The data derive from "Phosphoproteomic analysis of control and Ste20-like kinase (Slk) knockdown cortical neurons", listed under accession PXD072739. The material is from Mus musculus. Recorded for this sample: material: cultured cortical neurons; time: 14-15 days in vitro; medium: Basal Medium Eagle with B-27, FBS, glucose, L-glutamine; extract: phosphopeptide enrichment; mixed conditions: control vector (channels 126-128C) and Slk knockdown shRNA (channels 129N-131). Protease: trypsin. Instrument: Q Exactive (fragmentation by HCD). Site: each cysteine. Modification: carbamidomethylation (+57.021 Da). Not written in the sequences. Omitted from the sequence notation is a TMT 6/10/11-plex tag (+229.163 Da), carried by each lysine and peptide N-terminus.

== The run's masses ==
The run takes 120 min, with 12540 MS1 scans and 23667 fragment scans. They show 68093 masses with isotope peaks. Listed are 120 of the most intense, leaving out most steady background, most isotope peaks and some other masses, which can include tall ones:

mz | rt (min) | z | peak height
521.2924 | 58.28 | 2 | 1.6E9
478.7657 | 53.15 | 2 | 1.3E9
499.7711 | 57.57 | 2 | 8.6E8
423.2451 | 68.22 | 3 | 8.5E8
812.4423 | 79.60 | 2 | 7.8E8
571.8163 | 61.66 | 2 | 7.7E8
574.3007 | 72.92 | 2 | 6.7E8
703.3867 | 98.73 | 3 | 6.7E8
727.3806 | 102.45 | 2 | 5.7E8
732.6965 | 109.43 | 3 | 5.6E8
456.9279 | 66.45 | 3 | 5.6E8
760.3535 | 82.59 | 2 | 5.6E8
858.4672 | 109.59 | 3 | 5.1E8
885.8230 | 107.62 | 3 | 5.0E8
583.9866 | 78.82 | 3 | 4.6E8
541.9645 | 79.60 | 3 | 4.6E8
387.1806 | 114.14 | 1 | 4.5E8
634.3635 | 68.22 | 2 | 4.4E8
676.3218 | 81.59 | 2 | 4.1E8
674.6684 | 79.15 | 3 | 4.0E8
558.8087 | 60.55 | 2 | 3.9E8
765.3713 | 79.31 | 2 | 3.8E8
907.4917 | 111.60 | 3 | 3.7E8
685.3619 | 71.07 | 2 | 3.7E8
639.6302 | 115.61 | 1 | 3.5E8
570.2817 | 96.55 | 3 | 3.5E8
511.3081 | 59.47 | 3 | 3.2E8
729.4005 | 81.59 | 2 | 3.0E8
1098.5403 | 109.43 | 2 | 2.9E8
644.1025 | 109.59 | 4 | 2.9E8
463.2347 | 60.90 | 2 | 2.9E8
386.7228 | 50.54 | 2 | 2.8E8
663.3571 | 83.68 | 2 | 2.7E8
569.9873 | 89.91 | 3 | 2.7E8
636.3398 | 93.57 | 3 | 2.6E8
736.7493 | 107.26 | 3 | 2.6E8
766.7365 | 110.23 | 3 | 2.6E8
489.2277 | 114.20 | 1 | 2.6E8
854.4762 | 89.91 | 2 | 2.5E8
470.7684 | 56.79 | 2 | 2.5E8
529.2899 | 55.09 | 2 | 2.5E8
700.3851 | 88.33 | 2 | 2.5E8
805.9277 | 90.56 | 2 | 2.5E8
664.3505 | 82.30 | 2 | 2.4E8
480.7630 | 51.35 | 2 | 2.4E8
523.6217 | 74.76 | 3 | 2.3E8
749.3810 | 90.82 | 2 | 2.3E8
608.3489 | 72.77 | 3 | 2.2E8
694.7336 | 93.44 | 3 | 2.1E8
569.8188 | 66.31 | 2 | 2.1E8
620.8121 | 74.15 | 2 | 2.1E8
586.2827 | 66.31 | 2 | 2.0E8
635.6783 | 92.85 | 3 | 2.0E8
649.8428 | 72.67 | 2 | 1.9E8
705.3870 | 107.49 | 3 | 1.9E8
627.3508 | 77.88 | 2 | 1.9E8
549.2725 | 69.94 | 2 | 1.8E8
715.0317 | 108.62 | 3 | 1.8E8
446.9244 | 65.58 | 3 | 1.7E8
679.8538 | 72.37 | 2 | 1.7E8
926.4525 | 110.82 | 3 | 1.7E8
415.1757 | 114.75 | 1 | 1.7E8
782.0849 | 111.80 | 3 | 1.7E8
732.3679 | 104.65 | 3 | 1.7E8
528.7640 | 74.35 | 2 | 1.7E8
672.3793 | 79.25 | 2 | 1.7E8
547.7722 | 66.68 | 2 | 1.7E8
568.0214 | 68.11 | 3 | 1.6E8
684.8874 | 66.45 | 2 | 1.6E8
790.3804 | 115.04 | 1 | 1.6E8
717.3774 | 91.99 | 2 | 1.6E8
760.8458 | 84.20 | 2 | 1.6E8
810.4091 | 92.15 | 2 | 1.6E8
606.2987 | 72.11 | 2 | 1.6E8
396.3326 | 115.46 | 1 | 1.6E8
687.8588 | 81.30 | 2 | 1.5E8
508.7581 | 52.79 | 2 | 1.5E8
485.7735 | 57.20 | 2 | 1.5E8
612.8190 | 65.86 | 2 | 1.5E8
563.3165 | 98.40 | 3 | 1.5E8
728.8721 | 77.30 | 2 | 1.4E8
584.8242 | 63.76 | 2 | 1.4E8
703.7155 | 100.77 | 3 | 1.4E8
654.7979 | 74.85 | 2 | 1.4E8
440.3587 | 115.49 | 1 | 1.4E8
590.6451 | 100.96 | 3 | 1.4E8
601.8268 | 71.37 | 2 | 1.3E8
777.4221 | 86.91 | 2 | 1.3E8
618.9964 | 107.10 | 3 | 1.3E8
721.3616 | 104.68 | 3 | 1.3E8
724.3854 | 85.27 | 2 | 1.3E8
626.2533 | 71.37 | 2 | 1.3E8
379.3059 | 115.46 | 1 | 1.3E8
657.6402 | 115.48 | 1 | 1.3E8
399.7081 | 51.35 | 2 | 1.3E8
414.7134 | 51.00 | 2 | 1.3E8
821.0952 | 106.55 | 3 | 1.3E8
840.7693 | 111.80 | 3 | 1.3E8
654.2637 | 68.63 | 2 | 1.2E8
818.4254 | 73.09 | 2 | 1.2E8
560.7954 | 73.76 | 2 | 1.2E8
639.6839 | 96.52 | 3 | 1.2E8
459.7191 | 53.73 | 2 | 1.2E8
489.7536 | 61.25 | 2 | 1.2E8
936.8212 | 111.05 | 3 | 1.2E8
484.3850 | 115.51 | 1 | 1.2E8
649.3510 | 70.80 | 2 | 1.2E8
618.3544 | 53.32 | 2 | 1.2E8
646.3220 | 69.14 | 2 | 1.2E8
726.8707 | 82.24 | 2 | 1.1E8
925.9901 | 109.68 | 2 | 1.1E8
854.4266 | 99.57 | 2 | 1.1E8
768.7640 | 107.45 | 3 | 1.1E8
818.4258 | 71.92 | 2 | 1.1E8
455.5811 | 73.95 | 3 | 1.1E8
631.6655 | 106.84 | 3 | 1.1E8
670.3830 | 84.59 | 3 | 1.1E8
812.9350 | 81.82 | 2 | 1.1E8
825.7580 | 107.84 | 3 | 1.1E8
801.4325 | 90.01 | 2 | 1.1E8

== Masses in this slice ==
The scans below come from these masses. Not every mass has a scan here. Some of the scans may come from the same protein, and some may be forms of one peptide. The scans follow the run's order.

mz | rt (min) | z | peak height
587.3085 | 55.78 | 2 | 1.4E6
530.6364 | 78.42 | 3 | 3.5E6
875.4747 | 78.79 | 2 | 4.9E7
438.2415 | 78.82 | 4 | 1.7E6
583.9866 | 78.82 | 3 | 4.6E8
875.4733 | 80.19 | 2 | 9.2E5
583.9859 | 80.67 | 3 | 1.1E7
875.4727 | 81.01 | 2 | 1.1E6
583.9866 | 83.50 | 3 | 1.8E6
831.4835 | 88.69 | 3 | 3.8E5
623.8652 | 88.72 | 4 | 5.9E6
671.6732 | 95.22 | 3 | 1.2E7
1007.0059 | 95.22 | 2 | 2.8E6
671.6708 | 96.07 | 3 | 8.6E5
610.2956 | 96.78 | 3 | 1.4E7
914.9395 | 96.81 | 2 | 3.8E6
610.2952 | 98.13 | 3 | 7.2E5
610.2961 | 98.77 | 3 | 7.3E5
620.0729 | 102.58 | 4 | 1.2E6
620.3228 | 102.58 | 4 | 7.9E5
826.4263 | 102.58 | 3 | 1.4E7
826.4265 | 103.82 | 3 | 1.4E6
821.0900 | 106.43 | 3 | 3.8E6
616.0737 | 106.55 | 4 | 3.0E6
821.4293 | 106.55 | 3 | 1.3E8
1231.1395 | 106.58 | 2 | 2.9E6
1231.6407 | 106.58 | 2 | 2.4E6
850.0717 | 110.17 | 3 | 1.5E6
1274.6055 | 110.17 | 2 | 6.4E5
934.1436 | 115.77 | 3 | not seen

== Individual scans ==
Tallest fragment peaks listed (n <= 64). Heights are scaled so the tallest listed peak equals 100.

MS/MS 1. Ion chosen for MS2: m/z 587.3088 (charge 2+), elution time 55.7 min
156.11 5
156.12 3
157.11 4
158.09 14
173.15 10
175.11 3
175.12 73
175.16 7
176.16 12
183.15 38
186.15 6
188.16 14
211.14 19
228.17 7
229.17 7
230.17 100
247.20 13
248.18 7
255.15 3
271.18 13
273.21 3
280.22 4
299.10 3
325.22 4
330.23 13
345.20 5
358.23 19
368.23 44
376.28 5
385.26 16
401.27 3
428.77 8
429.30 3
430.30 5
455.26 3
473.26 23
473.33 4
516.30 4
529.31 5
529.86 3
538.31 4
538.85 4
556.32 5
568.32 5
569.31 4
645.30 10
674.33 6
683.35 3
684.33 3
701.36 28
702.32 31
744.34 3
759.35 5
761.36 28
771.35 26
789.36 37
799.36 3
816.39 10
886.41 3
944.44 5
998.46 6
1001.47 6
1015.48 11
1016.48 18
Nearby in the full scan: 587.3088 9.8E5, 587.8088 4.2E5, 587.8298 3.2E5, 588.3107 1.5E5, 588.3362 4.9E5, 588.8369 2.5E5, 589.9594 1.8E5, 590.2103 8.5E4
Peaks accounted for:
* 230.17 = whole tag
* 175.12 = y1
* 368.23 = y3-NH3
* 183.15 = internal-PI-CO
* 789.36 = b6
* 702.32 = b5
* 761.36 = a6
* 701.36 = y7
* 771.35 = b6-H2O
* 473.26 = b2
* 211.14 = internal-PI
* 358.23 = b1
* 385.26 = y3
* 158.09 = y1-NH3
* 330.23 = a1
* 271.18 = y2-NH3
* 645.30 = b4
* 816.39 = y8
* 674.33 = a5
* 529.31 = y5
* 568.32 = y6-H2O
* 157.11 = y1-H2O
* 569.31 = y6-NH3
* 886.41 = b7
* 684.33 = y7-NH3
* 683.35 = y7-H2O
* 455.26 = y4-NH3
* 799.36 = y8-NH3
Call: QDDGGSPIR
P(correct): 0.99
Other contenders: n/a

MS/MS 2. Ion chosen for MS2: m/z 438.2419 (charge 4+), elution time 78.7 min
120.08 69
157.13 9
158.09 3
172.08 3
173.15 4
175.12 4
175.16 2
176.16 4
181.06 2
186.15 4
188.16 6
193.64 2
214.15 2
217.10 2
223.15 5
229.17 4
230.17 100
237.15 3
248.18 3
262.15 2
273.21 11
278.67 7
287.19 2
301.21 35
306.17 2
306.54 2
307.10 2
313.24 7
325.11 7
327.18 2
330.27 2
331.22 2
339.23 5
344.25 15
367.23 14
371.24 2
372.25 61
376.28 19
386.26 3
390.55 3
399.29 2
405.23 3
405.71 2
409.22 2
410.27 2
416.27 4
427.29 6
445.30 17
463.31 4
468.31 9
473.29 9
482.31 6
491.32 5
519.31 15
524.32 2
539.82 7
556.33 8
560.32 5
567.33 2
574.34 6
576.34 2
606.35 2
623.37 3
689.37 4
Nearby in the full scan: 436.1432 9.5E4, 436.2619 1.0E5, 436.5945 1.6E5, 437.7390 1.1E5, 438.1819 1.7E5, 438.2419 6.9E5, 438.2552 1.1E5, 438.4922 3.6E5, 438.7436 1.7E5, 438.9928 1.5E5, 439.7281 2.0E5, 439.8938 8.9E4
Peaks accounted for:
* 230.17 = whole tag
* 120.08 = imm(F)
* 372.25 = b2
* 301.21 = b1
* 376.28 = y1
* 445.30 = y2-H3PO4
* 519.31 = b3
* 344.25 = a2
* 273.21 = a1
* 473.29 = internal-KD
* 539.82 = b6^2
* 574.34 = y3-H3PO4
* 482.31 = b5^2
* 491.32 = a3
* 223.15 = y2-H3PO4^2
* 560.32 = internal-SKD
* 689.37 = y4-H3PO4
* 606.35 = b4
* 567.33 = y6-H3PO4^2
Call: AAFSKDES[+79.9663]K
P(correct): 0.99
Other contenders: n/a

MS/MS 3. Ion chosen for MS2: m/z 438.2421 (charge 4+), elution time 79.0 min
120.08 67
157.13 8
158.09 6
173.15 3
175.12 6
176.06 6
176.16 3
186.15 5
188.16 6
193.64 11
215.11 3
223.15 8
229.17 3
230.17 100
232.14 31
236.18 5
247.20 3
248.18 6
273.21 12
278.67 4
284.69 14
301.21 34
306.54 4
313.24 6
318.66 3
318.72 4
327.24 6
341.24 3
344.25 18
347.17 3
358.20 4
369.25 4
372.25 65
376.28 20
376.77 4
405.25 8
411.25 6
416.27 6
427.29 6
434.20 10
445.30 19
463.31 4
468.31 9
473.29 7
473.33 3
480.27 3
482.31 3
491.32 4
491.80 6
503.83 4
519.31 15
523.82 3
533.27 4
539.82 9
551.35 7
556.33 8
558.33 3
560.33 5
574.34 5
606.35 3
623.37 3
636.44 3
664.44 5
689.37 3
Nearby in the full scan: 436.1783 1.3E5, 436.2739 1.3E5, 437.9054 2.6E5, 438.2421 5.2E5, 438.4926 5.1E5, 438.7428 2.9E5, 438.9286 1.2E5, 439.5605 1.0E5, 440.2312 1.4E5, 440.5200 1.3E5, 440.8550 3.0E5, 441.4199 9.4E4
The same precursor as scan 2 and at about the same time. The peaks in common include scan 2's b1, b2, b3, b4, b5^2, b6^2 and y1.
Peaks accounted for:
* 230.17 = whole tag
* 120.08 = imm(F)
* 372.25 = b2
* 301.21 = b1
* 376.28 = y1
* 445.30 = y2-H3PO4
* 344.25 = a2
* 519.31 = b3
* 273.21 = a1
* 539.82 = b6^2
* 223.15 = y2-H3PO4^2
* 473.29 = internal-KD
* 574.34 = y3-H3PO4
* 560.33 = internal-SKD
* 491.32 = a3
* 689.37 = y4-H3PO4
* 482.31 = b5^2
* 606.35 = b4
* 523.82 = y5-H3PO4^2
Call: AAFSKDES[+79.9663]K
P(correct): 0.99
Other contenders: n/a

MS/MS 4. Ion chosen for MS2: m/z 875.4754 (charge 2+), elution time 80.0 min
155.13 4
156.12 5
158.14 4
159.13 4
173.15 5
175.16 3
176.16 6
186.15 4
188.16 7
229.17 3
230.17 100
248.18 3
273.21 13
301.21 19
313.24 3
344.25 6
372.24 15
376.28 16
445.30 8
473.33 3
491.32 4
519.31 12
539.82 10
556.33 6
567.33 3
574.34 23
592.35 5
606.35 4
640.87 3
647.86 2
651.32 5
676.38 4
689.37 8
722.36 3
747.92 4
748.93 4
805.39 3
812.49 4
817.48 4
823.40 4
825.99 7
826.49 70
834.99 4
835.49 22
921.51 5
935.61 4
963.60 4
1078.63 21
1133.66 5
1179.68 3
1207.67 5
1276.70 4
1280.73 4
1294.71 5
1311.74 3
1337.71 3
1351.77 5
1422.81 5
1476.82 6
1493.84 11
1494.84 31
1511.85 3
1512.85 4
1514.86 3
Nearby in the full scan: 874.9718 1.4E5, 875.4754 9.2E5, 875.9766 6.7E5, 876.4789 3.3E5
Same neutral mass as scan 2, in a different charge state. Shared peaks include that scan's b1, b2, b3, b4, b6^2 and y1.
Peaks accounted for:
* 230.17 = whole tag
* 826.49 = p-H3PO4^2
* 574.34 = y3-H3PO4
* 1078.63 = b6
* 301.21 = b1
* 376.28 = y1
* 372.24 = b2
* 273.21 = a1
* 519.31 = b3
* 539.82 = b6^2
* 445.30 = y2-H3PO4
* 689.37 = y4-H3PO4
* 344.25 = a2
* 1207.67 = b7
* 1351.77 = y8-H3PO4
* 1133.66 = y6-H3PO4
* 676.38 = y8-H3PO4^2
* 491.32 = a3
* 1280.73 = y7-H3PO4
* 963.60 = b5
* 935.61 = a5
* 606.35 = b4
* 1276.70 = b8-H3PO4
* 640.87 = y7-H3PO4^2
* 567.33 = y6-H3PO4^2
* 1179.68 = a7
Call: AAFSKDES[+79.9663]K
P(correct): 0.99
Other contenders: n/a

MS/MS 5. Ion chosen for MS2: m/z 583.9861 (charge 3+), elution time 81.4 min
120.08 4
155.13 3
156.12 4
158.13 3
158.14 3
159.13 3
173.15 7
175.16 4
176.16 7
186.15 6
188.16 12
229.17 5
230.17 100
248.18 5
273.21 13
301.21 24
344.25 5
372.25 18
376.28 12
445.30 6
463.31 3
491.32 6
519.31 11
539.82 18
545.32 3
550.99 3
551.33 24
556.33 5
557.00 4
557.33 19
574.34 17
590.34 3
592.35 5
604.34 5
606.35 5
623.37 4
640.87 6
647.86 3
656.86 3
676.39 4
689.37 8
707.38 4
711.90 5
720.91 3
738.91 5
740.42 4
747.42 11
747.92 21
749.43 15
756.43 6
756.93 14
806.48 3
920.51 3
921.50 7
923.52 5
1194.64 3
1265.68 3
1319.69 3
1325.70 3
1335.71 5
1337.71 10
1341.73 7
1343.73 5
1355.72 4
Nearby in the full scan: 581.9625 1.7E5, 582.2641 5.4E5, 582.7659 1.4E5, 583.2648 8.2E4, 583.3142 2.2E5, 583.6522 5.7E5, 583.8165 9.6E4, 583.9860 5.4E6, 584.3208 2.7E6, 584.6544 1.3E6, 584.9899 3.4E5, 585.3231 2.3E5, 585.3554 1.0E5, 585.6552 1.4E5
Same neutral mass as scan 4, at another charge. The peaks in common include that scan's b1, b2, b3, b4, b6^2 and y1.
Peaks accounted for:
* 230.17 = whole tag
* 551.33 = p-H3PO4^3
* 301.21 = b1
* 539.82 = b6^2
* 372.25 = b2
* 574.34 = y3-H3PO4
* 273.21 = a1
* 376.28 = y1
* 519.31 = b3
* 689.37 = y4-H3PO4
* 445.30 = y2-H3PO4
* 640.87 = y7-H3PO4^2
* 491.32 = a3
* 344.25 = a2
* 606.35 = b4
* 604.34 = b7^2
* 120.08 = imm(F)
* 676.39 = y8-H3PO4^2
Call: AAFSKDES[+79.9663]K
P(correct): 0.95
Other contenders: n/a

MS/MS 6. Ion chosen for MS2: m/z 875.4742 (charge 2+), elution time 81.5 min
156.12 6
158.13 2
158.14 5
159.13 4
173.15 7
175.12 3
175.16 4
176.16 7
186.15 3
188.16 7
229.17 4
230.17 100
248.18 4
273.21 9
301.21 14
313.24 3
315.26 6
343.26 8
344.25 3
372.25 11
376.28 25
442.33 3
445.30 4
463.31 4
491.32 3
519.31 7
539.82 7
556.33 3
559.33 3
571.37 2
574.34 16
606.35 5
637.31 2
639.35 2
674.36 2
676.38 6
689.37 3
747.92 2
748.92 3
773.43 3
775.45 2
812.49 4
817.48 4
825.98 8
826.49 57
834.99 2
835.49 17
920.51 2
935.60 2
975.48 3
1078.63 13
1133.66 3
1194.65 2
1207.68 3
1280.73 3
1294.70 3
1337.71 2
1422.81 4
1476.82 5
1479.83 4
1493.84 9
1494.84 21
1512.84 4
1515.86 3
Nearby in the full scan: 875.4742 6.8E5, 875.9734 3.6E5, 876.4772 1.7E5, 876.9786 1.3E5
Same precursor as scan 4. Shared peaks include scan 4's b1, b2, b3, b4, b6, b6^2, b7 and y1.
Peaks accounted for:
* 230.17 = whole tag
* 826.49 = p-H3PO4^2
* 376.28 = y1
* 574.34 = y3-H3PO4
* 301.21 = b1
* 1078.63 = b6
* 372.25 = b2
* 273.21 = a1
* 539.82 = b6^2
* 519.31 = b3
* 676.38 = y8-H3PO4^2
* 606.35 = b4
* 445.30 = y2-H3PO4
* 689.37 = y4-H3PO4
* 1207.68 = b7
* 1133.66 = y6-H3PO4
* 491.32 = a3
* 344.25 = a2
* 1280.73 = y7-H3PO4
Call: AAFSKDES[+79.9663]K
P(correct): 0.99
Other contenders: n/a

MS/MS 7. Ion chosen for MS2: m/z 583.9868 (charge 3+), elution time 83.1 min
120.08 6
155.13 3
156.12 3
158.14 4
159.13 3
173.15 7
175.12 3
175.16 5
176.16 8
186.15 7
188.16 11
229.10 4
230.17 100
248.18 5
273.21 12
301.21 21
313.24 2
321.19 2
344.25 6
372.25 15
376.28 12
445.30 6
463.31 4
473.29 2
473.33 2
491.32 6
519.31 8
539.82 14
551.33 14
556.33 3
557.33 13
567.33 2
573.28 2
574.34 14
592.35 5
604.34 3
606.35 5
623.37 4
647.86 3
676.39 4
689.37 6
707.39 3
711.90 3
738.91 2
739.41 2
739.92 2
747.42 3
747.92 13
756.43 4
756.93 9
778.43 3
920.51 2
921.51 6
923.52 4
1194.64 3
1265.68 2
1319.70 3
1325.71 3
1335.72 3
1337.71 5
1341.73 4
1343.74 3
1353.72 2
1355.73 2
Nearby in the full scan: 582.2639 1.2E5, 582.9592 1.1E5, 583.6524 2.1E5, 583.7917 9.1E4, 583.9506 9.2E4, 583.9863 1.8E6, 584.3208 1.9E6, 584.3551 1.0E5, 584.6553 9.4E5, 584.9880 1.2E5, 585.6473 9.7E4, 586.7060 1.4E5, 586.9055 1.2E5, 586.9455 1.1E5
Same neutral mass as scan 2, at another charge, but 4 min later. Recurring here: scan 2's b1, b2, b3, b4, b6^2 and y1.
Peaks accounted for:
* 230.17 = whole tag
* 301.21 = b1
* 372.25 = b2
* 574.34 = y3-H3PO4
* 551.33 = p-H3PO4^3
* 539.82 = b6^2
* 273.21 = a1
* 376.28 = y1
* 519.31 = b3
* 120.08 = imm(F)
* 344.25 = a2
* 491.32 = a3
* 445.30 = y2-H3PO4
* 689.37 = y4-H3PO4
* 606.35 = b4
* 676.39 = y8-H3PO4^2
* 604.34 = b7^2
* 567.33 = y6-H3PO4^2
Call: AAFSKDES[+79.9663]K
P(correct): 0.75
Other contenders: AAFS[+79.9663]KDESK - 0.20
These differ only in where the modification sits.

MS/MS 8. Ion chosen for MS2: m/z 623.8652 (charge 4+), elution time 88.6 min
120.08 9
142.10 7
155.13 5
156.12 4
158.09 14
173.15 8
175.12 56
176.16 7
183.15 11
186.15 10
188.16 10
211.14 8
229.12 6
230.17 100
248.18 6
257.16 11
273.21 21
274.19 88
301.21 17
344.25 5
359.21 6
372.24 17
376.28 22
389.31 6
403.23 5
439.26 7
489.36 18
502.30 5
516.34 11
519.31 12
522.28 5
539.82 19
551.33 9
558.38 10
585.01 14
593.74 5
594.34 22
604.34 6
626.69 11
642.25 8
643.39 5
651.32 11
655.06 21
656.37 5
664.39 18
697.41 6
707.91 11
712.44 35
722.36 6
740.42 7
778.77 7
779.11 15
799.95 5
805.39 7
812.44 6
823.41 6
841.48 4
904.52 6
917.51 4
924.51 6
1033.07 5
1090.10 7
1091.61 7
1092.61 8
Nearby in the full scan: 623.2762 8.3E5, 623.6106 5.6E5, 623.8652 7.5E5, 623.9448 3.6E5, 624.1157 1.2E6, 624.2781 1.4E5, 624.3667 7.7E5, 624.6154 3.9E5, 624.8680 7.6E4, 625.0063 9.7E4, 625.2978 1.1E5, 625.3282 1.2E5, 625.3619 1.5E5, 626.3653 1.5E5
Relative to scan 3, the neutral mass is about 742.49 Da heavier. The peaks in common include scan 3's b1, b2, b3 and b6^2.
Peaks accounted for:
* 230.17 = whole tag
* 274.19 = y2
* 175.12 = y1
* 712.44 = y6
* 594.34 = b10^3
* 273.21 = a1
* 539.82 = b6^2
* 664.39 = b12^3
* 301.21 = b1
* 372.24 = b2
* 158.09 = y1-NH3
* 519.31 = b3
* 257.16 = y2-NH3
* 707.91 = y10^2
* 626.69 = b11^3
* 183.15 = internal-PI-CO
* 551.33 = b9^3
* 120.08 = imm(F)
* 211.14 = internal-PI
* 439.26 = internal-EPIV
* 740.42 = b14^3
* 604.34 = b7^2
* 697.41 = b13^3
* 229.12 = internal-VE
* 344.25 = a2
* 403.23 = y3
* 502.30 = y4
* 643.39 = y9^2
* 841.48 = y7
Call: AAFSKDESKEPIVEVR
P(correct): 0.99
Other contenders: n/a

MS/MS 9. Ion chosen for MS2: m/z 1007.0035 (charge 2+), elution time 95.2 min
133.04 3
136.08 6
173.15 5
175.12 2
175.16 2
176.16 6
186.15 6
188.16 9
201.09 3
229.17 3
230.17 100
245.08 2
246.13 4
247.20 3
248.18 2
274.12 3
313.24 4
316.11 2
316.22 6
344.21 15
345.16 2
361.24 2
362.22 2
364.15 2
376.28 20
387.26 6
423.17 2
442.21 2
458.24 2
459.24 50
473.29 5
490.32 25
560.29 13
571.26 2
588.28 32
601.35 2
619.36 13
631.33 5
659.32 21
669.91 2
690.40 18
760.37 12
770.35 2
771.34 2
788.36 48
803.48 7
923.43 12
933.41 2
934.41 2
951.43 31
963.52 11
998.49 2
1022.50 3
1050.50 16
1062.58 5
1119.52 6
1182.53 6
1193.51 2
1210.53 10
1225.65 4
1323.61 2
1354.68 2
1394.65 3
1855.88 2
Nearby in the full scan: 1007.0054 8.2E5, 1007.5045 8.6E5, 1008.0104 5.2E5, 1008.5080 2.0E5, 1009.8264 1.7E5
Peaks accounted for:
* 230.17 = whole tag
* 459.24 = b2
* 788.36 = b5
* 588.28 = b3
* 951.43 = b6
* 490.32 = y2
* 659.32 = b4
* 376.28 = y1
* 690.40 = y4
* 1050.50 = b7
* 344.21 = b1
* 619.36 = y3
* 560.29 = a3
* 760.37 = a5
* 923.43 = a6
* 963.52 = y6
* 1210.53 = b8
* 803.48 = y5
* 316.22 = a1
* 136.08 = imm(Y)
* 1182.53 = a8
* 1062.58 = y7
* 631.33 = a4
* 473.29 = y2-NH3
* 1225.65 = y8
* 246.13 = internal-CI-CO
* 1022.50 = a7
* 274.12 = internal-CI
* 1394.65 = b10
* 201.09 = internal-EA
* 133.04 = imm(C(cam))
* 1323.61 = b9
* 345.16 = internal-CIA
* 998.49 = p-NH3^2
* 771.34 = b5-NH3
* 601.35 = y3-H2O
* 423.17 = internal-YVC
* 934.41 = b6-NH3
* 770.35 = b5-H2O
* 442.21 = b2-NH3
* 1193.51 = b8-NH3
* 571.26 = b3-NH3
* 364.15 = internal-AEY
* 245.08 = internal-DE
* 316.11 = internal-DEA
* 1354.68 = y9
* 933.41 = b6-H2O
Call: NDEAEYVCIAENK
P(correct): 0.99
Other contenders: n/a

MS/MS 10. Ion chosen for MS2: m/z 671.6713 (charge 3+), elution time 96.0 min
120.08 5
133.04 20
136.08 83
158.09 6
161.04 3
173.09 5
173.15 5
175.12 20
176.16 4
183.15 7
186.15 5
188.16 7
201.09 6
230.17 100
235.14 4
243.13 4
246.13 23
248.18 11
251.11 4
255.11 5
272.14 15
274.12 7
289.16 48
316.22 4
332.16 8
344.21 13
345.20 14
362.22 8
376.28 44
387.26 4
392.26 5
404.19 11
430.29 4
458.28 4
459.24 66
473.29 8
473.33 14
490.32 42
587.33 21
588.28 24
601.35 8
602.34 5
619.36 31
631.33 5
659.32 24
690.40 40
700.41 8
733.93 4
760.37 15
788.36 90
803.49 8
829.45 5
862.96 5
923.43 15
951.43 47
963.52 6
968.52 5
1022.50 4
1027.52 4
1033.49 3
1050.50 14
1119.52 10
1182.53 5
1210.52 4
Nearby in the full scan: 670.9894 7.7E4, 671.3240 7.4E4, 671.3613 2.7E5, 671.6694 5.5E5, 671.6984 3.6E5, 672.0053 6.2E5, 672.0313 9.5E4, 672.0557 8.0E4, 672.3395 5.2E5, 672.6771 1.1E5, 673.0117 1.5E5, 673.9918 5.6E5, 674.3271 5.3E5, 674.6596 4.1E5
The same neutral mass as scan 9, at another charge. The peaks in common include that scan's b7, b8, y1, y2, y3, y4, y5 and y6.
Peaks accounted for:
* 230.17 = whole tag
* 788.36 = b5
* 136.08 = imm(Y)
* 459.24 = b2
* 951.43 = b6
* 376.28 = y1
* 490.32 = y2
* 690.40 = y4
* 619.36 = y3
* 588.28 = b3
* 659.32 = b4
* 246.13 = internal-CI-CO
* 133.04 = imm(C(cam))
* 923.43 = a6
* 760.37 = a5
* 1050.50 = b7
* 344.21 = b1
* 473.29 = y2-NH3
* 601.35 = y3-H2O
* 803.49 = y5
* 274.12 = internal-CI
* 963.52 = y6
* 201.09 = internal-EA
* 173.09 = internal-EA-CO
* 631.33 = a4
* 602.34 = y3-NH3
* 1182.53 = a8
* 1210.52 = b8
* 1022.50 = a7
* 316.22 = a1
Call: NDEAEYVCIAENK
P(correct): 0.99
Other contenders: n/a

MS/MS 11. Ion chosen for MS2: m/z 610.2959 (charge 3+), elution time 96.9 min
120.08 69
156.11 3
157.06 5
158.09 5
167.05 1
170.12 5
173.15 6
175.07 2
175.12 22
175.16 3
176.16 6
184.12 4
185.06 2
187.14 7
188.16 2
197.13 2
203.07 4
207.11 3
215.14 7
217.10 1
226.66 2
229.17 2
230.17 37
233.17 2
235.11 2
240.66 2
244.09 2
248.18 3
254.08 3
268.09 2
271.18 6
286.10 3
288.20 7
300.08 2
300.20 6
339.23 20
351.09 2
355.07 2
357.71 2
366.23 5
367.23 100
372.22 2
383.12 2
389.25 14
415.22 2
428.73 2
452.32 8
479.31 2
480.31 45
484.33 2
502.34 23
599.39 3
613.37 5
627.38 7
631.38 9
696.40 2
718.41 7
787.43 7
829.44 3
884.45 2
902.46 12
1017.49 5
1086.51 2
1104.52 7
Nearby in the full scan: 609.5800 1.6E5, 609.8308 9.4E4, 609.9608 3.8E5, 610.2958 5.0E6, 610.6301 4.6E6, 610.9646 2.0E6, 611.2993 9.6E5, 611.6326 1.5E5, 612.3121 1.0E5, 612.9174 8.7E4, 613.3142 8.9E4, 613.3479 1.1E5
Peaks accounted for:
* 367.23 = b1
* 120.08 = imm(F)
* 480.31 = b2
* 230.17 = whole tag
* 502.34 = y4
* 175.12 = y1
* 339.23 = a1
* 389.25 = y3
* 902.46 = y8-H3PO4
* 631.38 = y5
* 452.32 = a2
* 187.14 = internal-LT-CO
* 1104.52 = y10-H3PO4
* 215.14 = internal-LT
* 288.20 = y2
* 718.41 = y6
* 787.43 = y7-H3PO4
* 627.38 = b3
* 271.18 = y2-NH3
* 158.09 = y1-NH3
* 613.37 = y5-H2O
* 1017.49 = y9-H3PO4
* 203.07 = internal-SD
* 184.12 = b1^2
* 829.44 = b5
* 207.11 = internal-FS-CO
* 599.39 = a3
* 372.22 = y3-NH3
* 175.07 = internal-SD-CO
* 484.33 = y4-H2O
* 185.06 = internal-SD-H2O
* 357.71 = b4^2
* 235.11 = internal-FS
* 240.66 = b2^2
* 415.22 = b5^2
* 197.13 = internal-LT-H2O
* 696.40 = b4-H2O
* 217.10 = internal-FS-H2O
Call: HIFSDDS[+79.9663]SELTIR
P(correct): 0.98
Other contenders: n/a

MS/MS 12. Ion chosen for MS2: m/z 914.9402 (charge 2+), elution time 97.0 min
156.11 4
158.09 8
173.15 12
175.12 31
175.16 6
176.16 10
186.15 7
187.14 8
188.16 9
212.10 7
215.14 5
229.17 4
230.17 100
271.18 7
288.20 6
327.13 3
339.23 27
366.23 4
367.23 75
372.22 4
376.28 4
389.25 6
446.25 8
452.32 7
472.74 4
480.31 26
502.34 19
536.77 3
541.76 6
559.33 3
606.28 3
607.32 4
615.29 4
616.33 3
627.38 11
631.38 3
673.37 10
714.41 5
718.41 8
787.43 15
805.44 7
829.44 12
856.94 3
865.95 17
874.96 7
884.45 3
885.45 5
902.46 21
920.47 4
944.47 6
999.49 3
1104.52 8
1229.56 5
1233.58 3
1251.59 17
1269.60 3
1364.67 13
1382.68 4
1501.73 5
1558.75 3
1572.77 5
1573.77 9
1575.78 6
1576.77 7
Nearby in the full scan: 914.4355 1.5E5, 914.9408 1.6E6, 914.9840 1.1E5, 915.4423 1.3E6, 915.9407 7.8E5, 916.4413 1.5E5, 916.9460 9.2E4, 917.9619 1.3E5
The same neutral mass as scan 11, in a different charge state and at about the same time. Recurring here: that scan's b3, b5, y1, y2, y3, y4, y5 and y6.
Peaks accounted for:
* 230.17 = whole tag
* 367.23 = b1
* 175.12 = y1
* 339.23 = a1
* 480.31 = b2
* 902.46 = y8-H3PO4
* 502.34 = y4
* 865.95 = p-H3PO4^2
* 1251.59 = y11-H3PO4
* 787.43 = y7-H3PO4
* 1364.67 = y12-H3PO4
* 829.44 = b5
* 627.38 = b3
* 187.14 = internal-LT-CO
* 1104.52 = y10-H3PO4
* 158.09 = y1-NH3
* 718.41 = y6
* 452.32 = a2
* 271.18 = y2-NH3
* 288.20 = y2
* 944.47 = b6
* 389.25 = y3
* 215.14 = internal-LT
* 1229.56 = b9-H3PO4
* 714.41 = b4
* 372.22 = y3-NH3
* 615.29 = b9-H3PO4^2
* 472.74 = b6^2
* 631.38 = y5
Call: HIFSDDS[+79.9663]SELTIR
P(correct): 0.95
Other contenders: n/a

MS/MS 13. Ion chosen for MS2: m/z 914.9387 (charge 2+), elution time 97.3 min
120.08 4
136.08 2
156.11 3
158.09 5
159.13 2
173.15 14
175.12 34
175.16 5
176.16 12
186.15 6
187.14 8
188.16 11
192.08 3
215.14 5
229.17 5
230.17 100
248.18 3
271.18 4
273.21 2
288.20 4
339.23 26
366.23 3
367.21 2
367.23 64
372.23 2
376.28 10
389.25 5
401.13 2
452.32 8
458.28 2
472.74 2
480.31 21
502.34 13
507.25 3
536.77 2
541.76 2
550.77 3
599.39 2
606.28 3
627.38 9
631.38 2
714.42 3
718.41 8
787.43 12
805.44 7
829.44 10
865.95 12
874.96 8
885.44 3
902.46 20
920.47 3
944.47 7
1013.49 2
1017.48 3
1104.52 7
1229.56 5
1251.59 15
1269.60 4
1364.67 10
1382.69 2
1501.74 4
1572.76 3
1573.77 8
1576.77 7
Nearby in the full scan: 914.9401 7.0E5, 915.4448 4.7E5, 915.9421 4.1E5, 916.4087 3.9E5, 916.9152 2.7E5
Same precursor as scan 12 and at about the same time. Shared peaks include that scan's b6, b6^2, y1, y2, y3, y4, y5 and y6.
Peaks accounted for:
* 230.17 = whole tag
* 367.23 = b1
* 175.12 = y1
* 339.23 = a1
* 480.31 = b2
* 902.46 = y8-H3PO4
* 1251.59 = y11-H3PO4
* 502.34 = y4
* 865.95 = p-H3PO4^2
* 787.43 = y7-H3PO4
* 829.44 = b5
* 1364.67 = y12-H3PO4
* 627.38 = b3
* 718.41 = y6
* 452.32 = a2
* 187.14 = internal-LT-CO
* 1104.52 = y10-H3PO4
* 944.47 = b6
* 215.14 = internal-LT
* 158.09 = y1-NH3
* 389.25 = y3
* 1229.56 = b9-H3PO4
* 288.20 = y2
* 271.18 = y2-NH3
* 120.08 = imm(F)
* 550.77 = b8-H3PO4^2
* 714.42 = b4
* 1017.48 = y9-H3PO4
* 507.25 = b7-H3PO4^2
* 372.23 = y3-NH3
* 472.74 = b6^2
* 1013.49 = b7-H3PO4
* 599.39 = a3
* 631.38 = y5
Call: HIFSDDS[+79.9663]SELTIR
P(correct): 0.98
Other contenders: n/a

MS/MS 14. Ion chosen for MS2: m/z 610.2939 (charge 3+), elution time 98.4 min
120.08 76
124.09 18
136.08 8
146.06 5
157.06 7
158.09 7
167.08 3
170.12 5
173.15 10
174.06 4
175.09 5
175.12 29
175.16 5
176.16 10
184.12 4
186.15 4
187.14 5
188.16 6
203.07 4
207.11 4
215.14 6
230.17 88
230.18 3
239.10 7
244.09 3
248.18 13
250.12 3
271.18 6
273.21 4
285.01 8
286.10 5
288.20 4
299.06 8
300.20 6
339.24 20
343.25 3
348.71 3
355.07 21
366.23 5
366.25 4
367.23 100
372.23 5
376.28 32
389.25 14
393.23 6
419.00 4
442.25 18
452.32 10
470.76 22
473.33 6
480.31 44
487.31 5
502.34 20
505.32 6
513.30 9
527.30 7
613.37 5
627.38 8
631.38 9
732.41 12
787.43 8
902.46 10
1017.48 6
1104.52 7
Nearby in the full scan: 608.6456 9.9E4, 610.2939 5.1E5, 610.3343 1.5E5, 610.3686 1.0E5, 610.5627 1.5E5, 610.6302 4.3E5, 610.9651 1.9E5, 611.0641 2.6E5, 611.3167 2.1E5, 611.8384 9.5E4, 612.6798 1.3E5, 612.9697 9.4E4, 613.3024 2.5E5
Peaks accounted for:
* 367.23 = b1
* 230.17 = whole tag
* 120.08 = imm(F)
* 480.31 = b2
* 175.12 = y1
* 502.34 = y4
* 339.24 = a1
* 389.25 = y3
* 902.46 = y8-H3PO4
* 452.32 = a2
* 631.38 = y5
* 787.43 = y7-H3PO4
* 627.38 = b3
* 158.09 = y1-NH3
* 1104.52 = y10-H3PO4
* 215.14 = internal-LT
* 271.18 = y2-NH3
* 1017.48 = y9-H3PO4
* 613.37 = y5-H2O
* 187.14 = internal-LT-CO
* 372.23 = y3-NH3
* 288.20 = y2
* 184.12 = b1^2
* 203.07 = internal-SD
* 348.71 = b4-H2O^2
Call: HIFSDDS[+79.9663]SELTIR
P(correct): 0.45
Other contenders: HIFSDDSS[+79.9663]ELTIR - 0.40; HIFS[+79.9663]DDSSELTIR - 0.10
These differ only in where the modification sits.

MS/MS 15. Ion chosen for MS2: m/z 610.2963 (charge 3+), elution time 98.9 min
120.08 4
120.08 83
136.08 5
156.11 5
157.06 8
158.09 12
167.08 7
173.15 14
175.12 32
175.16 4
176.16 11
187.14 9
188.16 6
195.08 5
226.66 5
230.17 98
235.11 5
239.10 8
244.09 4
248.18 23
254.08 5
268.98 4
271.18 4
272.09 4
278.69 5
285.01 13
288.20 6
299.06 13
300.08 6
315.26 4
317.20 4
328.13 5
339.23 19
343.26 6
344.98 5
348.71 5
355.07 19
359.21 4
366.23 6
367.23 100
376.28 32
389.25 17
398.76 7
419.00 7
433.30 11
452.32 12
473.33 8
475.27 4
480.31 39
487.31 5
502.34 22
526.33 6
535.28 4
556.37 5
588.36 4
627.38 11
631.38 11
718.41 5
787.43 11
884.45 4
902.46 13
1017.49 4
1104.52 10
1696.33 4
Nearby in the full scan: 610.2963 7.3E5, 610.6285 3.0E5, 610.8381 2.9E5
Same precursor as scan 11, but 2 min later. Recurring here: scan 11's b2, b3, y1, y2, y3, y4, y5 and y6.
Peaks accounted for:
* 367.23 = b1
* 230.17 = whole tag
* 120.08 = imm(F)
* 480.31 = b2
* 175.12 = y1
* 502.34 = y4
* 339.23 = a1
* 389.25 = y3
* 902.46 = y8-H3PO4
* 158.09 = y1-NH3
* 452.32 = a2
* 627.38 = b3
* 631.38 = y5
* 787.43 = y7-H3PO4
* 1104.52 = y10-H3PO4
* 288.20 = y2
* 718.41 = y6
* 235.11 = internal-FS
* 348.71 = b4-H2O^2
* 271.18 = y2-NH3
* 1017.49 = y9-H3PO4
Call: HIFSDDS[+79.9663]SELTIR
P(correct): 0.85
Other contenders: HIFS[+79.9663]DDSSELTIR - 0.10
These differ only in where the modification sits.

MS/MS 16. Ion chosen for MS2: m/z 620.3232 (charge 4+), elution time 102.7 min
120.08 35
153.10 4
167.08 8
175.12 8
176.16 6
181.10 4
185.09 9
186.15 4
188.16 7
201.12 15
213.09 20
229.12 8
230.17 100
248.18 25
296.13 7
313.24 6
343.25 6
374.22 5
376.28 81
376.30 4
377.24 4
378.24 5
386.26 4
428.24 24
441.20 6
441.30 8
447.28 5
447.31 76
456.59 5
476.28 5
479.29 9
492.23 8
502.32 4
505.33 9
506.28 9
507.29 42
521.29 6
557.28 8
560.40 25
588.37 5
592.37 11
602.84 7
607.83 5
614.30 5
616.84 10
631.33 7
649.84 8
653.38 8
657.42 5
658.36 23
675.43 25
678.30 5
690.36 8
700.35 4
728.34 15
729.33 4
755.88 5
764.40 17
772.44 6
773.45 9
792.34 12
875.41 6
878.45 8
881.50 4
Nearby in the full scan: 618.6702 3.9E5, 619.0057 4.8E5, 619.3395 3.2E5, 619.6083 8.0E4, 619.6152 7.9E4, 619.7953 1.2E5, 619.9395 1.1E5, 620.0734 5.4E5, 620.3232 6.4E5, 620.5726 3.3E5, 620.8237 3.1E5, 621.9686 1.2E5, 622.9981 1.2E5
Peaks accounted for:
* 230.17 = whole tag
* 376.28 = y1
* 447.31 = y2
* 120.08 = imm(F)
* 560.40 = y3
* 675.43 = y4
* 428.24 = b2-CH4SO
* 728.34 = b5-CH4SO
* 792.34 = b5
* 492.23 = b2
* 690.36 = b8-H3PO4^2
* 557.28 = b3-CH4SO
* 441.20 = internal-PDID
* 875.41 = b6-CH4SO
* 657.42 = y4-H2O
* 614.30 = b4-CH4SO
* 678.30 = b4
Call: M[+15.9949]DEGNFKT[+79.9663]PDIDLAK selected as M+1
P(correct): 0.99
Other contenders: n/a

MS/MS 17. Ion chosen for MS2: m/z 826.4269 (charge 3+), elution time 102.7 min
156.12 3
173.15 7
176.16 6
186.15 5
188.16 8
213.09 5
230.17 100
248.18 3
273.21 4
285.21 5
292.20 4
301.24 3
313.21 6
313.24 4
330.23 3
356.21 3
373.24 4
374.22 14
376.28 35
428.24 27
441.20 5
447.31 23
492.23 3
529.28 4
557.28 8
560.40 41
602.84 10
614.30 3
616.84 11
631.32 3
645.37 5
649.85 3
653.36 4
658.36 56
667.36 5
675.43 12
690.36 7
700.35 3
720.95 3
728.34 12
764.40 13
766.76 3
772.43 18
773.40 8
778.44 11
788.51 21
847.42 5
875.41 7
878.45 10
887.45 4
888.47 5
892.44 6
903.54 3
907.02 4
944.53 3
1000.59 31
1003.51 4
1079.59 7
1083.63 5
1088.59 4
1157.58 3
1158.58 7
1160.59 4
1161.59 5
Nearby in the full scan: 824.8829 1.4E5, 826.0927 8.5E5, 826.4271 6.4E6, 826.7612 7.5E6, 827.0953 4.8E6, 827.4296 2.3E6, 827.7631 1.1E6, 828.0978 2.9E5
Peaks accounted for:
* 230.17 = whole tag
* 560.40 = y3
* 376.28 = y1
* 1000.59 = y7
* 428.24 = b2-CH4SO
* 447.31 = y2
* 788.51 = y5
* 675.43 = y4
* 728.34 = b5-CH4SO
* 557.28 = b3-CH4SO
* 690.36 = b8-H3PO4^2
* 875.41 = b6-CH4SO
* 441.20 = internal-PDID
* 1083.63 = y8-H3PO4
* 944.53 = y13-H3PO4^2
* 903.54 = y6
* 614.30 = b4-CH4SO
* 492.23 = b2
* 720.95 = y9-H3PO4^2
Call: M[+15.9949]DEGNFKT[+79.9663]PDIDLAK
P(correct): 0.99
Other contenders: n/a

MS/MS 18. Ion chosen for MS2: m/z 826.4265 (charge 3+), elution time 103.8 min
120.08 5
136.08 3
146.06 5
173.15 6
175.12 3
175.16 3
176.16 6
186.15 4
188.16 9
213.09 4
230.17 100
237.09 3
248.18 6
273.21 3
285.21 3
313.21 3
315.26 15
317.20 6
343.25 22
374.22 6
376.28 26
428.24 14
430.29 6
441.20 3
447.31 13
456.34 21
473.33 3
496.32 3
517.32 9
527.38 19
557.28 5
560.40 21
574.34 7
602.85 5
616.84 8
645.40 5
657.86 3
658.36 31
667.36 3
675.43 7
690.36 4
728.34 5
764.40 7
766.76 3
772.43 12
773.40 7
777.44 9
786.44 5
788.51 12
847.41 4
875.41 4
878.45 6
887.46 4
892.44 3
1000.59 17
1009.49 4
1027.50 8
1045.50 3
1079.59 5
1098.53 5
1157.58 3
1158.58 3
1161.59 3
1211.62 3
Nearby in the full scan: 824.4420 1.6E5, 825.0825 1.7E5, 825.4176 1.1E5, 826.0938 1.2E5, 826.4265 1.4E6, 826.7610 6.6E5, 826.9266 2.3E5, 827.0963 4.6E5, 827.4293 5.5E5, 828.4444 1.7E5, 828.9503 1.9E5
The same precursor as scan 17. Shared peaks include that scan's y1, y2, y3, y4, y5 and y7.
Peaks accounted for:
* 230.17 = whole tag
* 376.28 = y1
* 560.40 = y3
* 1000.59 = y7
* 428.24 = b2-CH4SO
* 447.31 = y2
* 788.51 = y5
* 675.43 = y4
* 430.29 = y2-NH3
* 728.34 = b5-CH4SO
* 120.08 = imm(F)
* 557.28 = b3-CH4SO
* 875.41 = b6-CH4SO
* 690.36 = b8-H3PO4^2
Call: M[+15.9949]DEGNFKT[+79.9663]PDIDLAK
P(correct): 0.90
Other contenders: n/a

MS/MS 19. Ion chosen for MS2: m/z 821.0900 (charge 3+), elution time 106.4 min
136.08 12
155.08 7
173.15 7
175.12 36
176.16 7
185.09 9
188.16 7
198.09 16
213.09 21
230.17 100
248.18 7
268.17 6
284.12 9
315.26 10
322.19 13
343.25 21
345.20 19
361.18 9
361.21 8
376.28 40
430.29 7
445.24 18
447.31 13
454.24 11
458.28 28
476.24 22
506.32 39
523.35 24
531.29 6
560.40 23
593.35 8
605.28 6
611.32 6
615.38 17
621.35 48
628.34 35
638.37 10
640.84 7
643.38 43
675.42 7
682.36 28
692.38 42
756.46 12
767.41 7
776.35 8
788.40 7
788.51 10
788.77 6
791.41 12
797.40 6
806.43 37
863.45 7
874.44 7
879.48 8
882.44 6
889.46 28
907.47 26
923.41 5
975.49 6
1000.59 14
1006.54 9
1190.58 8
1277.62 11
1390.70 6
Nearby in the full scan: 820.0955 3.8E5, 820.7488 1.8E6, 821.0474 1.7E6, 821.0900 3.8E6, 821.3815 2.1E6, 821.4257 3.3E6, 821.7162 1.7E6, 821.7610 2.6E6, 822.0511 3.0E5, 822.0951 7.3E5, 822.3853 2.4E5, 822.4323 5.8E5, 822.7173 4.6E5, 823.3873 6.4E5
Relative to scan 18, this peptide measures about 16.01 Da lighter. Shared peaks include that scan's y1, y2, y3, y4, y5 and y7.
Peaks accounted for:
* 230.17 = whole tag
* 376.28 = y1
* 682.36 = b8-H3PO4^2
* 560.40 = y3
* 476.24 = b2
* 1000.59 = y7
* 447.31 = y2
* 788.51 = y5
* 776.35 = b5
* 361.21 = b1
* 430.29 = y2-NH3
* 640.84 = b7^2
* 675.42 = y4
* 788.40 = b10-H3PO4^2
* 605.28 = b3
* 923.41 = b6
Call: MDEGNFKT[+79.9663]PDIDLAK
P(correct): 0.90
Other contenders: n/a

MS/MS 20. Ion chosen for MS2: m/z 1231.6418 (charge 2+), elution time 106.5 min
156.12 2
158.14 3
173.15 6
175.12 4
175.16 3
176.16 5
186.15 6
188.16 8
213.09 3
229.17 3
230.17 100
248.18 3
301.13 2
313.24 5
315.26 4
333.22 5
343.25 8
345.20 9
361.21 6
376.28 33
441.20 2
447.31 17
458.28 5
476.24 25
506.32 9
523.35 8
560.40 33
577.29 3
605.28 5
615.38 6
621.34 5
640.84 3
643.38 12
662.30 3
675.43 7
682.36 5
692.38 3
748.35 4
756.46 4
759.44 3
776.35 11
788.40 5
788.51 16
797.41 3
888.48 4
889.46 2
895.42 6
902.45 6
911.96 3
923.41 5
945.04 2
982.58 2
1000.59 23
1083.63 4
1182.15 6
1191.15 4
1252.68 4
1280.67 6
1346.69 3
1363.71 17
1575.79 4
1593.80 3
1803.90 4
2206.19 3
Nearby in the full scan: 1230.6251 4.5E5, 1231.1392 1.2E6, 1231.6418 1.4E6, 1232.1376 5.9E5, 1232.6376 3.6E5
Peaks accounted for:
* 230.17 = whole tag
* 376.28 = y1
* 560.40 = y3
* 476.24 = b2
* 1000.59 = y7
* 447.31 = y2
* 1363.71 = b8-H3PO4
* 788.51 = y5
* 776.35 = b5
* 675.43 = y4
* 361.21 = b1
* 902.45 = b12-H3PO4^2
* 1182.15 = p-H3PO4^2
* 895.42 = a6
* 1280.67 = b7
* 923.41 = b6
* 605.28 = b3
* 333.22 = a1
* 682.36 = b8-H3PO4^2
* 788.40 = b10-H3PO4^2
* 1575.79 = b10-H3PO4
* 1083.63 = y8-H3PO4
* 1252.68 = a7
* 1803.90 = b12-H3PO4
* 748.35 = a5
* 662.30 = b4
* 577.29 = a3
* 213.09 = internal-PD
* 640.84 = b7^2
* 441.20 = internal-PDID
* 982.58 = y7-H2O
Call: MDEGNFKT[+79.9663]PDIDLAK selected as M+1
P(correct): 0.99
Other contenders: n/a

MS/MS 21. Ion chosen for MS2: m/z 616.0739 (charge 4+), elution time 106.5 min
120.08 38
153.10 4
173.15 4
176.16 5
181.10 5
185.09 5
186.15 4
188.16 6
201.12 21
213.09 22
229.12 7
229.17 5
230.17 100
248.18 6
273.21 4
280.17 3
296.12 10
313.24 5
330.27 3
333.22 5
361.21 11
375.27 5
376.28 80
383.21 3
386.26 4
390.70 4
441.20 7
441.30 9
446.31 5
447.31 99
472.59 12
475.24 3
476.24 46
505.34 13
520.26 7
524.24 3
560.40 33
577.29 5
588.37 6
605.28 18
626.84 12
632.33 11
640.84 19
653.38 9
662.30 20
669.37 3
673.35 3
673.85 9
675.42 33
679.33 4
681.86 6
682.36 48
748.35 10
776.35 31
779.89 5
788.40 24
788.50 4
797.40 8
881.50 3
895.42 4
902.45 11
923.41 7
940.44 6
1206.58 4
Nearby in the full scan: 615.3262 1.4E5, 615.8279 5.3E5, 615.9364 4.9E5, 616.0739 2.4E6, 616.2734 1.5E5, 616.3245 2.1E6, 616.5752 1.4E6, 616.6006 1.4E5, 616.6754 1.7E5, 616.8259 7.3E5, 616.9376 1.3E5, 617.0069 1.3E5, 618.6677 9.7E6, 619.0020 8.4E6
Same neutral mass as scan 19, in a different charge state and at about the same time. The peaks in common include scan 19's b5, b6, b7^2, y1, y2, y3, y4 and y5.
Peaks accounted for:
* 230.17 = whole tag
* 447.31 = y2
* 376.28 = y1
* 682.36 = b8-H3PO4^2
* 476.24 = b2
* 120.08 = imm(F)
* 560.40 = y3
* 675.42 = y4
* 776.35 = b5
* 788.40 = b10-H3PO4^2
* 213.09 = internal-PD
* 201.12 = internal-DI-CO
* 662.30 = b4
* 640.84 = b7^2
* 605.28 = b3
* 505.34 = internal-FK
* 361.21 = b1
* 902.45 = b12-H3PO4^2
* 632.33 = b7-NH3^2
* 748.35 = a5
* 441.20 = internal-PDID
* 229.12 = internal-DI
* 923.41 = b6
* 185.09 = internal-PD-CO
* 577.29 = a3
* 333.22 = a1
* 788.50 = y5
* 895.42 = a6
Call: MDEGNFKT[+79.9663]PDIDLAK
P(correct): 0.99
Other contenders: n/a

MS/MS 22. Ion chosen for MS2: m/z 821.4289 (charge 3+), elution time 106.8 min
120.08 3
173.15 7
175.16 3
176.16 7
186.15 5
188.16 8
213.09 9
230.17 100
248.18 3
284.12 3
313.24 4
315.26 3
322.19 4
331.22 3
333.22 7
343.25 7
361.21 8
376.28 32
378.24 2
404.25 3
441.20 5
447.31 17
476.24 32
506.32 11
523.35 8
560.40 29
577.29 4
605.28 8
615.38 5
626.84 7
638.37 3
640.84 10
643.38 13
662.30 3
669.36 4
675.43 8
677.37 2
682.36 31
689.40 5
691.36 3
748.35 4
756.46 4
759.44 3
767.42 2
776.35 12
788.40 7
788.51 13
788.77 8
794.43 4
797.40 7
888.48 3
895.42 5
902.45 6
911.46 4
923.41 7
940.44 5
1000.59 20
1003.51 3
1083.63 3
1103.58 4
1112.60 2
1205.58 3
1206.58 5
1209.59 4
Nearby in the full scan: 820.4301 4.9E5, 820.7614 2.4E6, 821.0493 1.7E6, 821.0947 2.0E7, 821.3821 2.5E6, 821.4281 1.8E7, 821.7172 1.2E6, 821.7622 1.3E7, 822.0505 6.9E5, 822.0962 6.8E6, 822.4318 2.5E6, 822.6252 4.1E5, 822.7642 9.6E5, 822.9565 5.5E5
Peaks accounted for:
* 230.17 = whole tag
* 376.28 = y1
* 476.24 = b2
* 682.36 = b8-H3PO4^2
* 560.40 = y3
* 1000.59 = y7
* 447.31 = y2
* 788.51 = y5
* 776.35 = b5
* 640.84 = b7^2
* 213.09 = internal-PD
* 675.43 = y4
* 361.21 = b1
* 605.28 = b3
* 788.40 = b10-H3PO4^2
* 333.22 = a1
* 923.41 = b6
* 902.45 = b12-H3PO4^2
* 441.20 = internal-PDID
* 895.42 = a6
* 748.35 = a5
* 577.29 = a3
* 662.30 = b4
* 1083.63 = y8-H3PO4
* 120.08 = imm(F)
Call: MDEGNFKT[+79.9663]PDIDLAK selected as M+1
P(correct): 0.99
Other contenders: n/a

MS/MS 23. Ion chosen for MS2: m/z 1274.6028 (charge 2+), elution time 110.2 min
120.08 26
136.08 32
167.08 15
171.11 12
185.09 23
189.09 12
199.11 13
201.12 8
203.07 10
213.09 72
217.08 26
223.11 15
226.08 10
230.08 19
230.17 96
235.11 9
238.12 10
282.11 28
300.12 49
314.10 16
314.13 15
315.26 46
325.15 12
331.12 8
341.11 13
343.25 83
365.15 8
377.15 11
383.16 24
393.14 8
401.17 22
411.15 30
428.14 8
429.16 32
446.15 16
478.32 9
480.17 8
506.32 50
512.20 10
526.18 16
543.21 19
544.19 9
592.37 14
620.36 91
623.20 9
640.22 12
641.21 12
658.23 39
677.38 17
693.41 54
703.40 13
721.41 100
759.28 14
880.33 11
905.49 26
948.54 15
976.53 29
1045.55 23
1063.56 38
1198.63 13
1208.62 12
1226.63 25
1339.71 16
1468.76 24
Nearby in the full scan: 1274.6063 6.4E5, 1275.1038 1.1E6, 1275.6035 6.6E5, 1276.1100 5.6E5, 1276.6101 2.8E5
Peaks accounted for:
* 721.41 = b4
* 230.17 = whole tag
* 620.36 = b3
* 343.25 = b1
* 213.09 = internal-PD
* 693.41 = a4
* 506.32 = b2
* 300.12 = internal-PDS
* 315.26 = a1
* 658.23 = internal-PDSEND
* 1063.56 = b8
* 429.16 = internal-PDSE
* 136.08 = imm(Y)
* 976.53 = b7
* 282.11 = internal-PDS-H2O
* 120.08 = imm(F)
* 217.08 = internal-SE
* 905.49 = b6
* 1226.63 = b9
* 1468.76 = b11
* 185.09 = internal-PS
* 1045.55 = b8-H2O
* 401.17 = internal-TPDS
* 543.21 = internal-PDSEN
* 230.08 = internal-ND
* 1339.71 = b10
* 446.15 = internal-DSEN
* 948.54 = a7
* 314.13 = internal-TPD
* 167.08 = internal-PS-H2O
* 223.11 = y2
* 592.37 = a3
* 703.40 = b4-H2O
* 1198.63 = a9
* 199.11 = internal-TP
* 171.11 = internal-TP-CO
* 1208.62 = b9-H2O
* 189.09 = internal-SE-CO
* 880.33 = y8
* 377.15 = internal-NDF
* 203.07 = internal-DS
* 478.32 = a2
* 201.12 = internal-VT
* 331.12 = internal-SEN
Call: IYNTPSASYLEVTPDSENDFG
P(correct): 0.99
Other contenders: n/a

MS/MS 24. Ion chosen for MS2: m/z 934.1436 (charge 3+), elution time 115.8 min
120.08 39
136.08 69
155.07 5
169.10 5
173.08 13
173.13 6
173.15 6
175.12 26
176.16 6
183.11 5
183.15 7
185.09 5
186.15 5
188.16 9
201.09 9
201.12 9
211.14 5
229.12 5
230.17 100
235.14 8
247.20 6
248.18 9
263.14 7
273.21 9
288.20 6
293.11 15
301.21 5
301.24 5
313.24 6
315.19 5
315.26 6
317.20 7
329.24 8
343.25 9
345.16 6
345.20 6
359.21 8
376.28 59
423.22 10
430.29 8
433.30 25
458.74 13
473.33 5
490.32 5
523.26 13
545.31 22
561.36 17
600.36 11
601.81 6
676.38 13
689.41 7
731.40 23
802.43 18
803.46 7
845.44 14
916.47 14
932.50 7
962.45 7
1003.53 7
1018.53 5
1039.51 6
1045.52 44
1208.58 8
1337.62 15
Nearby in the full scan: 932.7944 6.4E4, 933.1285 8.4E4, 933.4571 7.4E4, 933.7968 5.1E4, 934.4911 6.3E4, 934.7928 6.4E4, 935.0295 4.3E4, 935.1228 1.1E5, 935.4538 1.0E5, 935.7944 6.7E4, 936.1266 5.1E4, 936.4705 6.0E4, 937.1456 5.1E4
Peaks accounted for:
* 230.17 = whole tag
* 136.08 = imm(Y)
* 376.28 = y1
* 1045.52 = b7
* 433.30 = y2
* 731.40 = b4
* 545.31 = b3
* 561.36 = y3
* 293.11 = internal-EY
* 1337.62 = b9
* 845.44 = b5
* 916.47 = b6
* 201.09 = internal-AE
* 201.12 = internal-LD-CO
* 430.29 = b2
* 1208.58 = b8
* 235.14 = internal-VY-CO
* 932.50 = y6
* 803.46 = y5
* 317.20 = b1
* 689.41 = y4
* 263.14 = internal-VY
* 229.12 = internal-LD
Call: SLDWNAEYEVYVVAENQQGK
P(correct): 0.99
Other contenders: n/a

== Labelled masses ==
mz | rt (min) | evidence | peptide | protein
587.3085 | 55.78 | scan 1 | QDDGGSPIR | Ncam1
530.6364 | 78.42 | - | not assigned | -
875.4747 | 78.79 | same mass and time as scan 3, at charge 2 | AAFSKDES[+79.9663]K | Ncam1
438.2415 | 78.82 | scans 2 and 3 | AAFSKDES[+79.9663]K | Ncam1
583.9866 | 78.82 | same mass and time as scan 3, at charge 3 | AAFSKDES[+79.9663]K | Ncam1
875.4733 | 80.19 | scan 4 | AAFSKDES[+79.9663]K | Ncam1
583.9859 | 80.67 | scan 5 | AAFSKDES[+79.9663]K | Ncam1
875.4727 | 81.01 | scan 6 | AAFSKDES[+79.9663]K | Ncam1
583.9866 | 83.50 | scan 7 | AAFSKDES[+79.9663]K (site uncertain) | Ncam1
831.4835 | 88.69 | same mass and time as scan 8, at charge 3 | AAFSKDESKEPIVEVR | Ncam1
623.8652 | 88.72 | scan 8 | AAFSKDESKEPIVEVR | Ncam1
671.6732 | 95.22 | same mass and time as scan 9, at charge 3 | NDEAEYVCIAENK | Ncam1
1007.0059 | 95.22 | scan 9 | NDEAEYVCIAENK | Ncam1
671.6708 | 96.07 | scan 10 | NDEAEYVCIAENK | Ncam1
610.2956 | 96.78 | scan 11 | HIFSDDS[+79.9663]SELTIR | Ncam1
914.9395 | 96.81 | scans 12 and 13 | HIFSDDS[+79.9663]SELTIR | Ncam1
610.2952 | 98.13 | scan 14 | HIFSDDS[+79.9663]SELTIR (site uncertain) | Ncam1
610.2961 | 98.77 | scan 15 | HIFSDDS[+79.9663]SELTIR (site uncertain) | Ncam1
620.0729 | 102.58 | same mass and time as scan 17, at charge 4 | M[+15.9949]DEGNFKT[+79.9663]PDIDLAK | Ncam1
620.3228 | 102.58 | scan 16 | M[+15.9949]DEGNFKT[+79.9663]PDIDLAK selected as M+1 | Ncam1
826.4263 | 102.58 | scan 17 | M[+15.9949]DEGNFKT[+79.9663]PDIDLAK | Ncam1
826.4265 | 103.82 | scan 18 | M[+15.9949]DEGNFKT[+79.9663]PDIDLAK | Ncam1
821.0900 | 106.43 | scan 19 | MDEGNFKT[+79.9663]PDIDLAK | Ncam1
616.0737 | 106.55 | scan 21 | MDEGNFKT[+79.9663]PDIDLAK | Ncam1
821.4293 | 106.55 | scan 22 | MDEGNFKT[+79.9663]PDIDLAK selected as M+1 | Ncam1
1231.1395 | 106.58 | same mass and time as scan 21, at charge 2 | MDEGNFKT[+79.9663]PDIDLAK | Ncam1
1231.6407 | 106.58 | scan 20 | MDEGNFKT[+79.9663]PDIDLAK selected as M+1 | Ncam1
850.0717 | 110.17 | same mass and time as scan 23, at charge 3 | IYNTPSASYLEVTPDSENDFG | Ncam1
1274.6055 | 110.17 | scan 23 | IYNTPSASYLEVTPDSENDFG | Ncam1
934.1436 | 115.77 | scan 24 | SLDWNAEYEVYVVAENQQGK | Ncam1

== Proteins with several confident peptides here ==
- Scans 1, 2, 3, 4, 5, 6, 7, 8, 9, 10, 11, 12, 13, 14, 15, 16, 17, 18, 19, 20, 21, 22, 23 and 24: 8 peptides of Neural cell adhesion molecule 1 (Ncam1, P13595). These scans cover residues 264-276, 281-293, 456-476, 625-633, 663-682, 767-782 and 1023-1037 of its 1115 residues.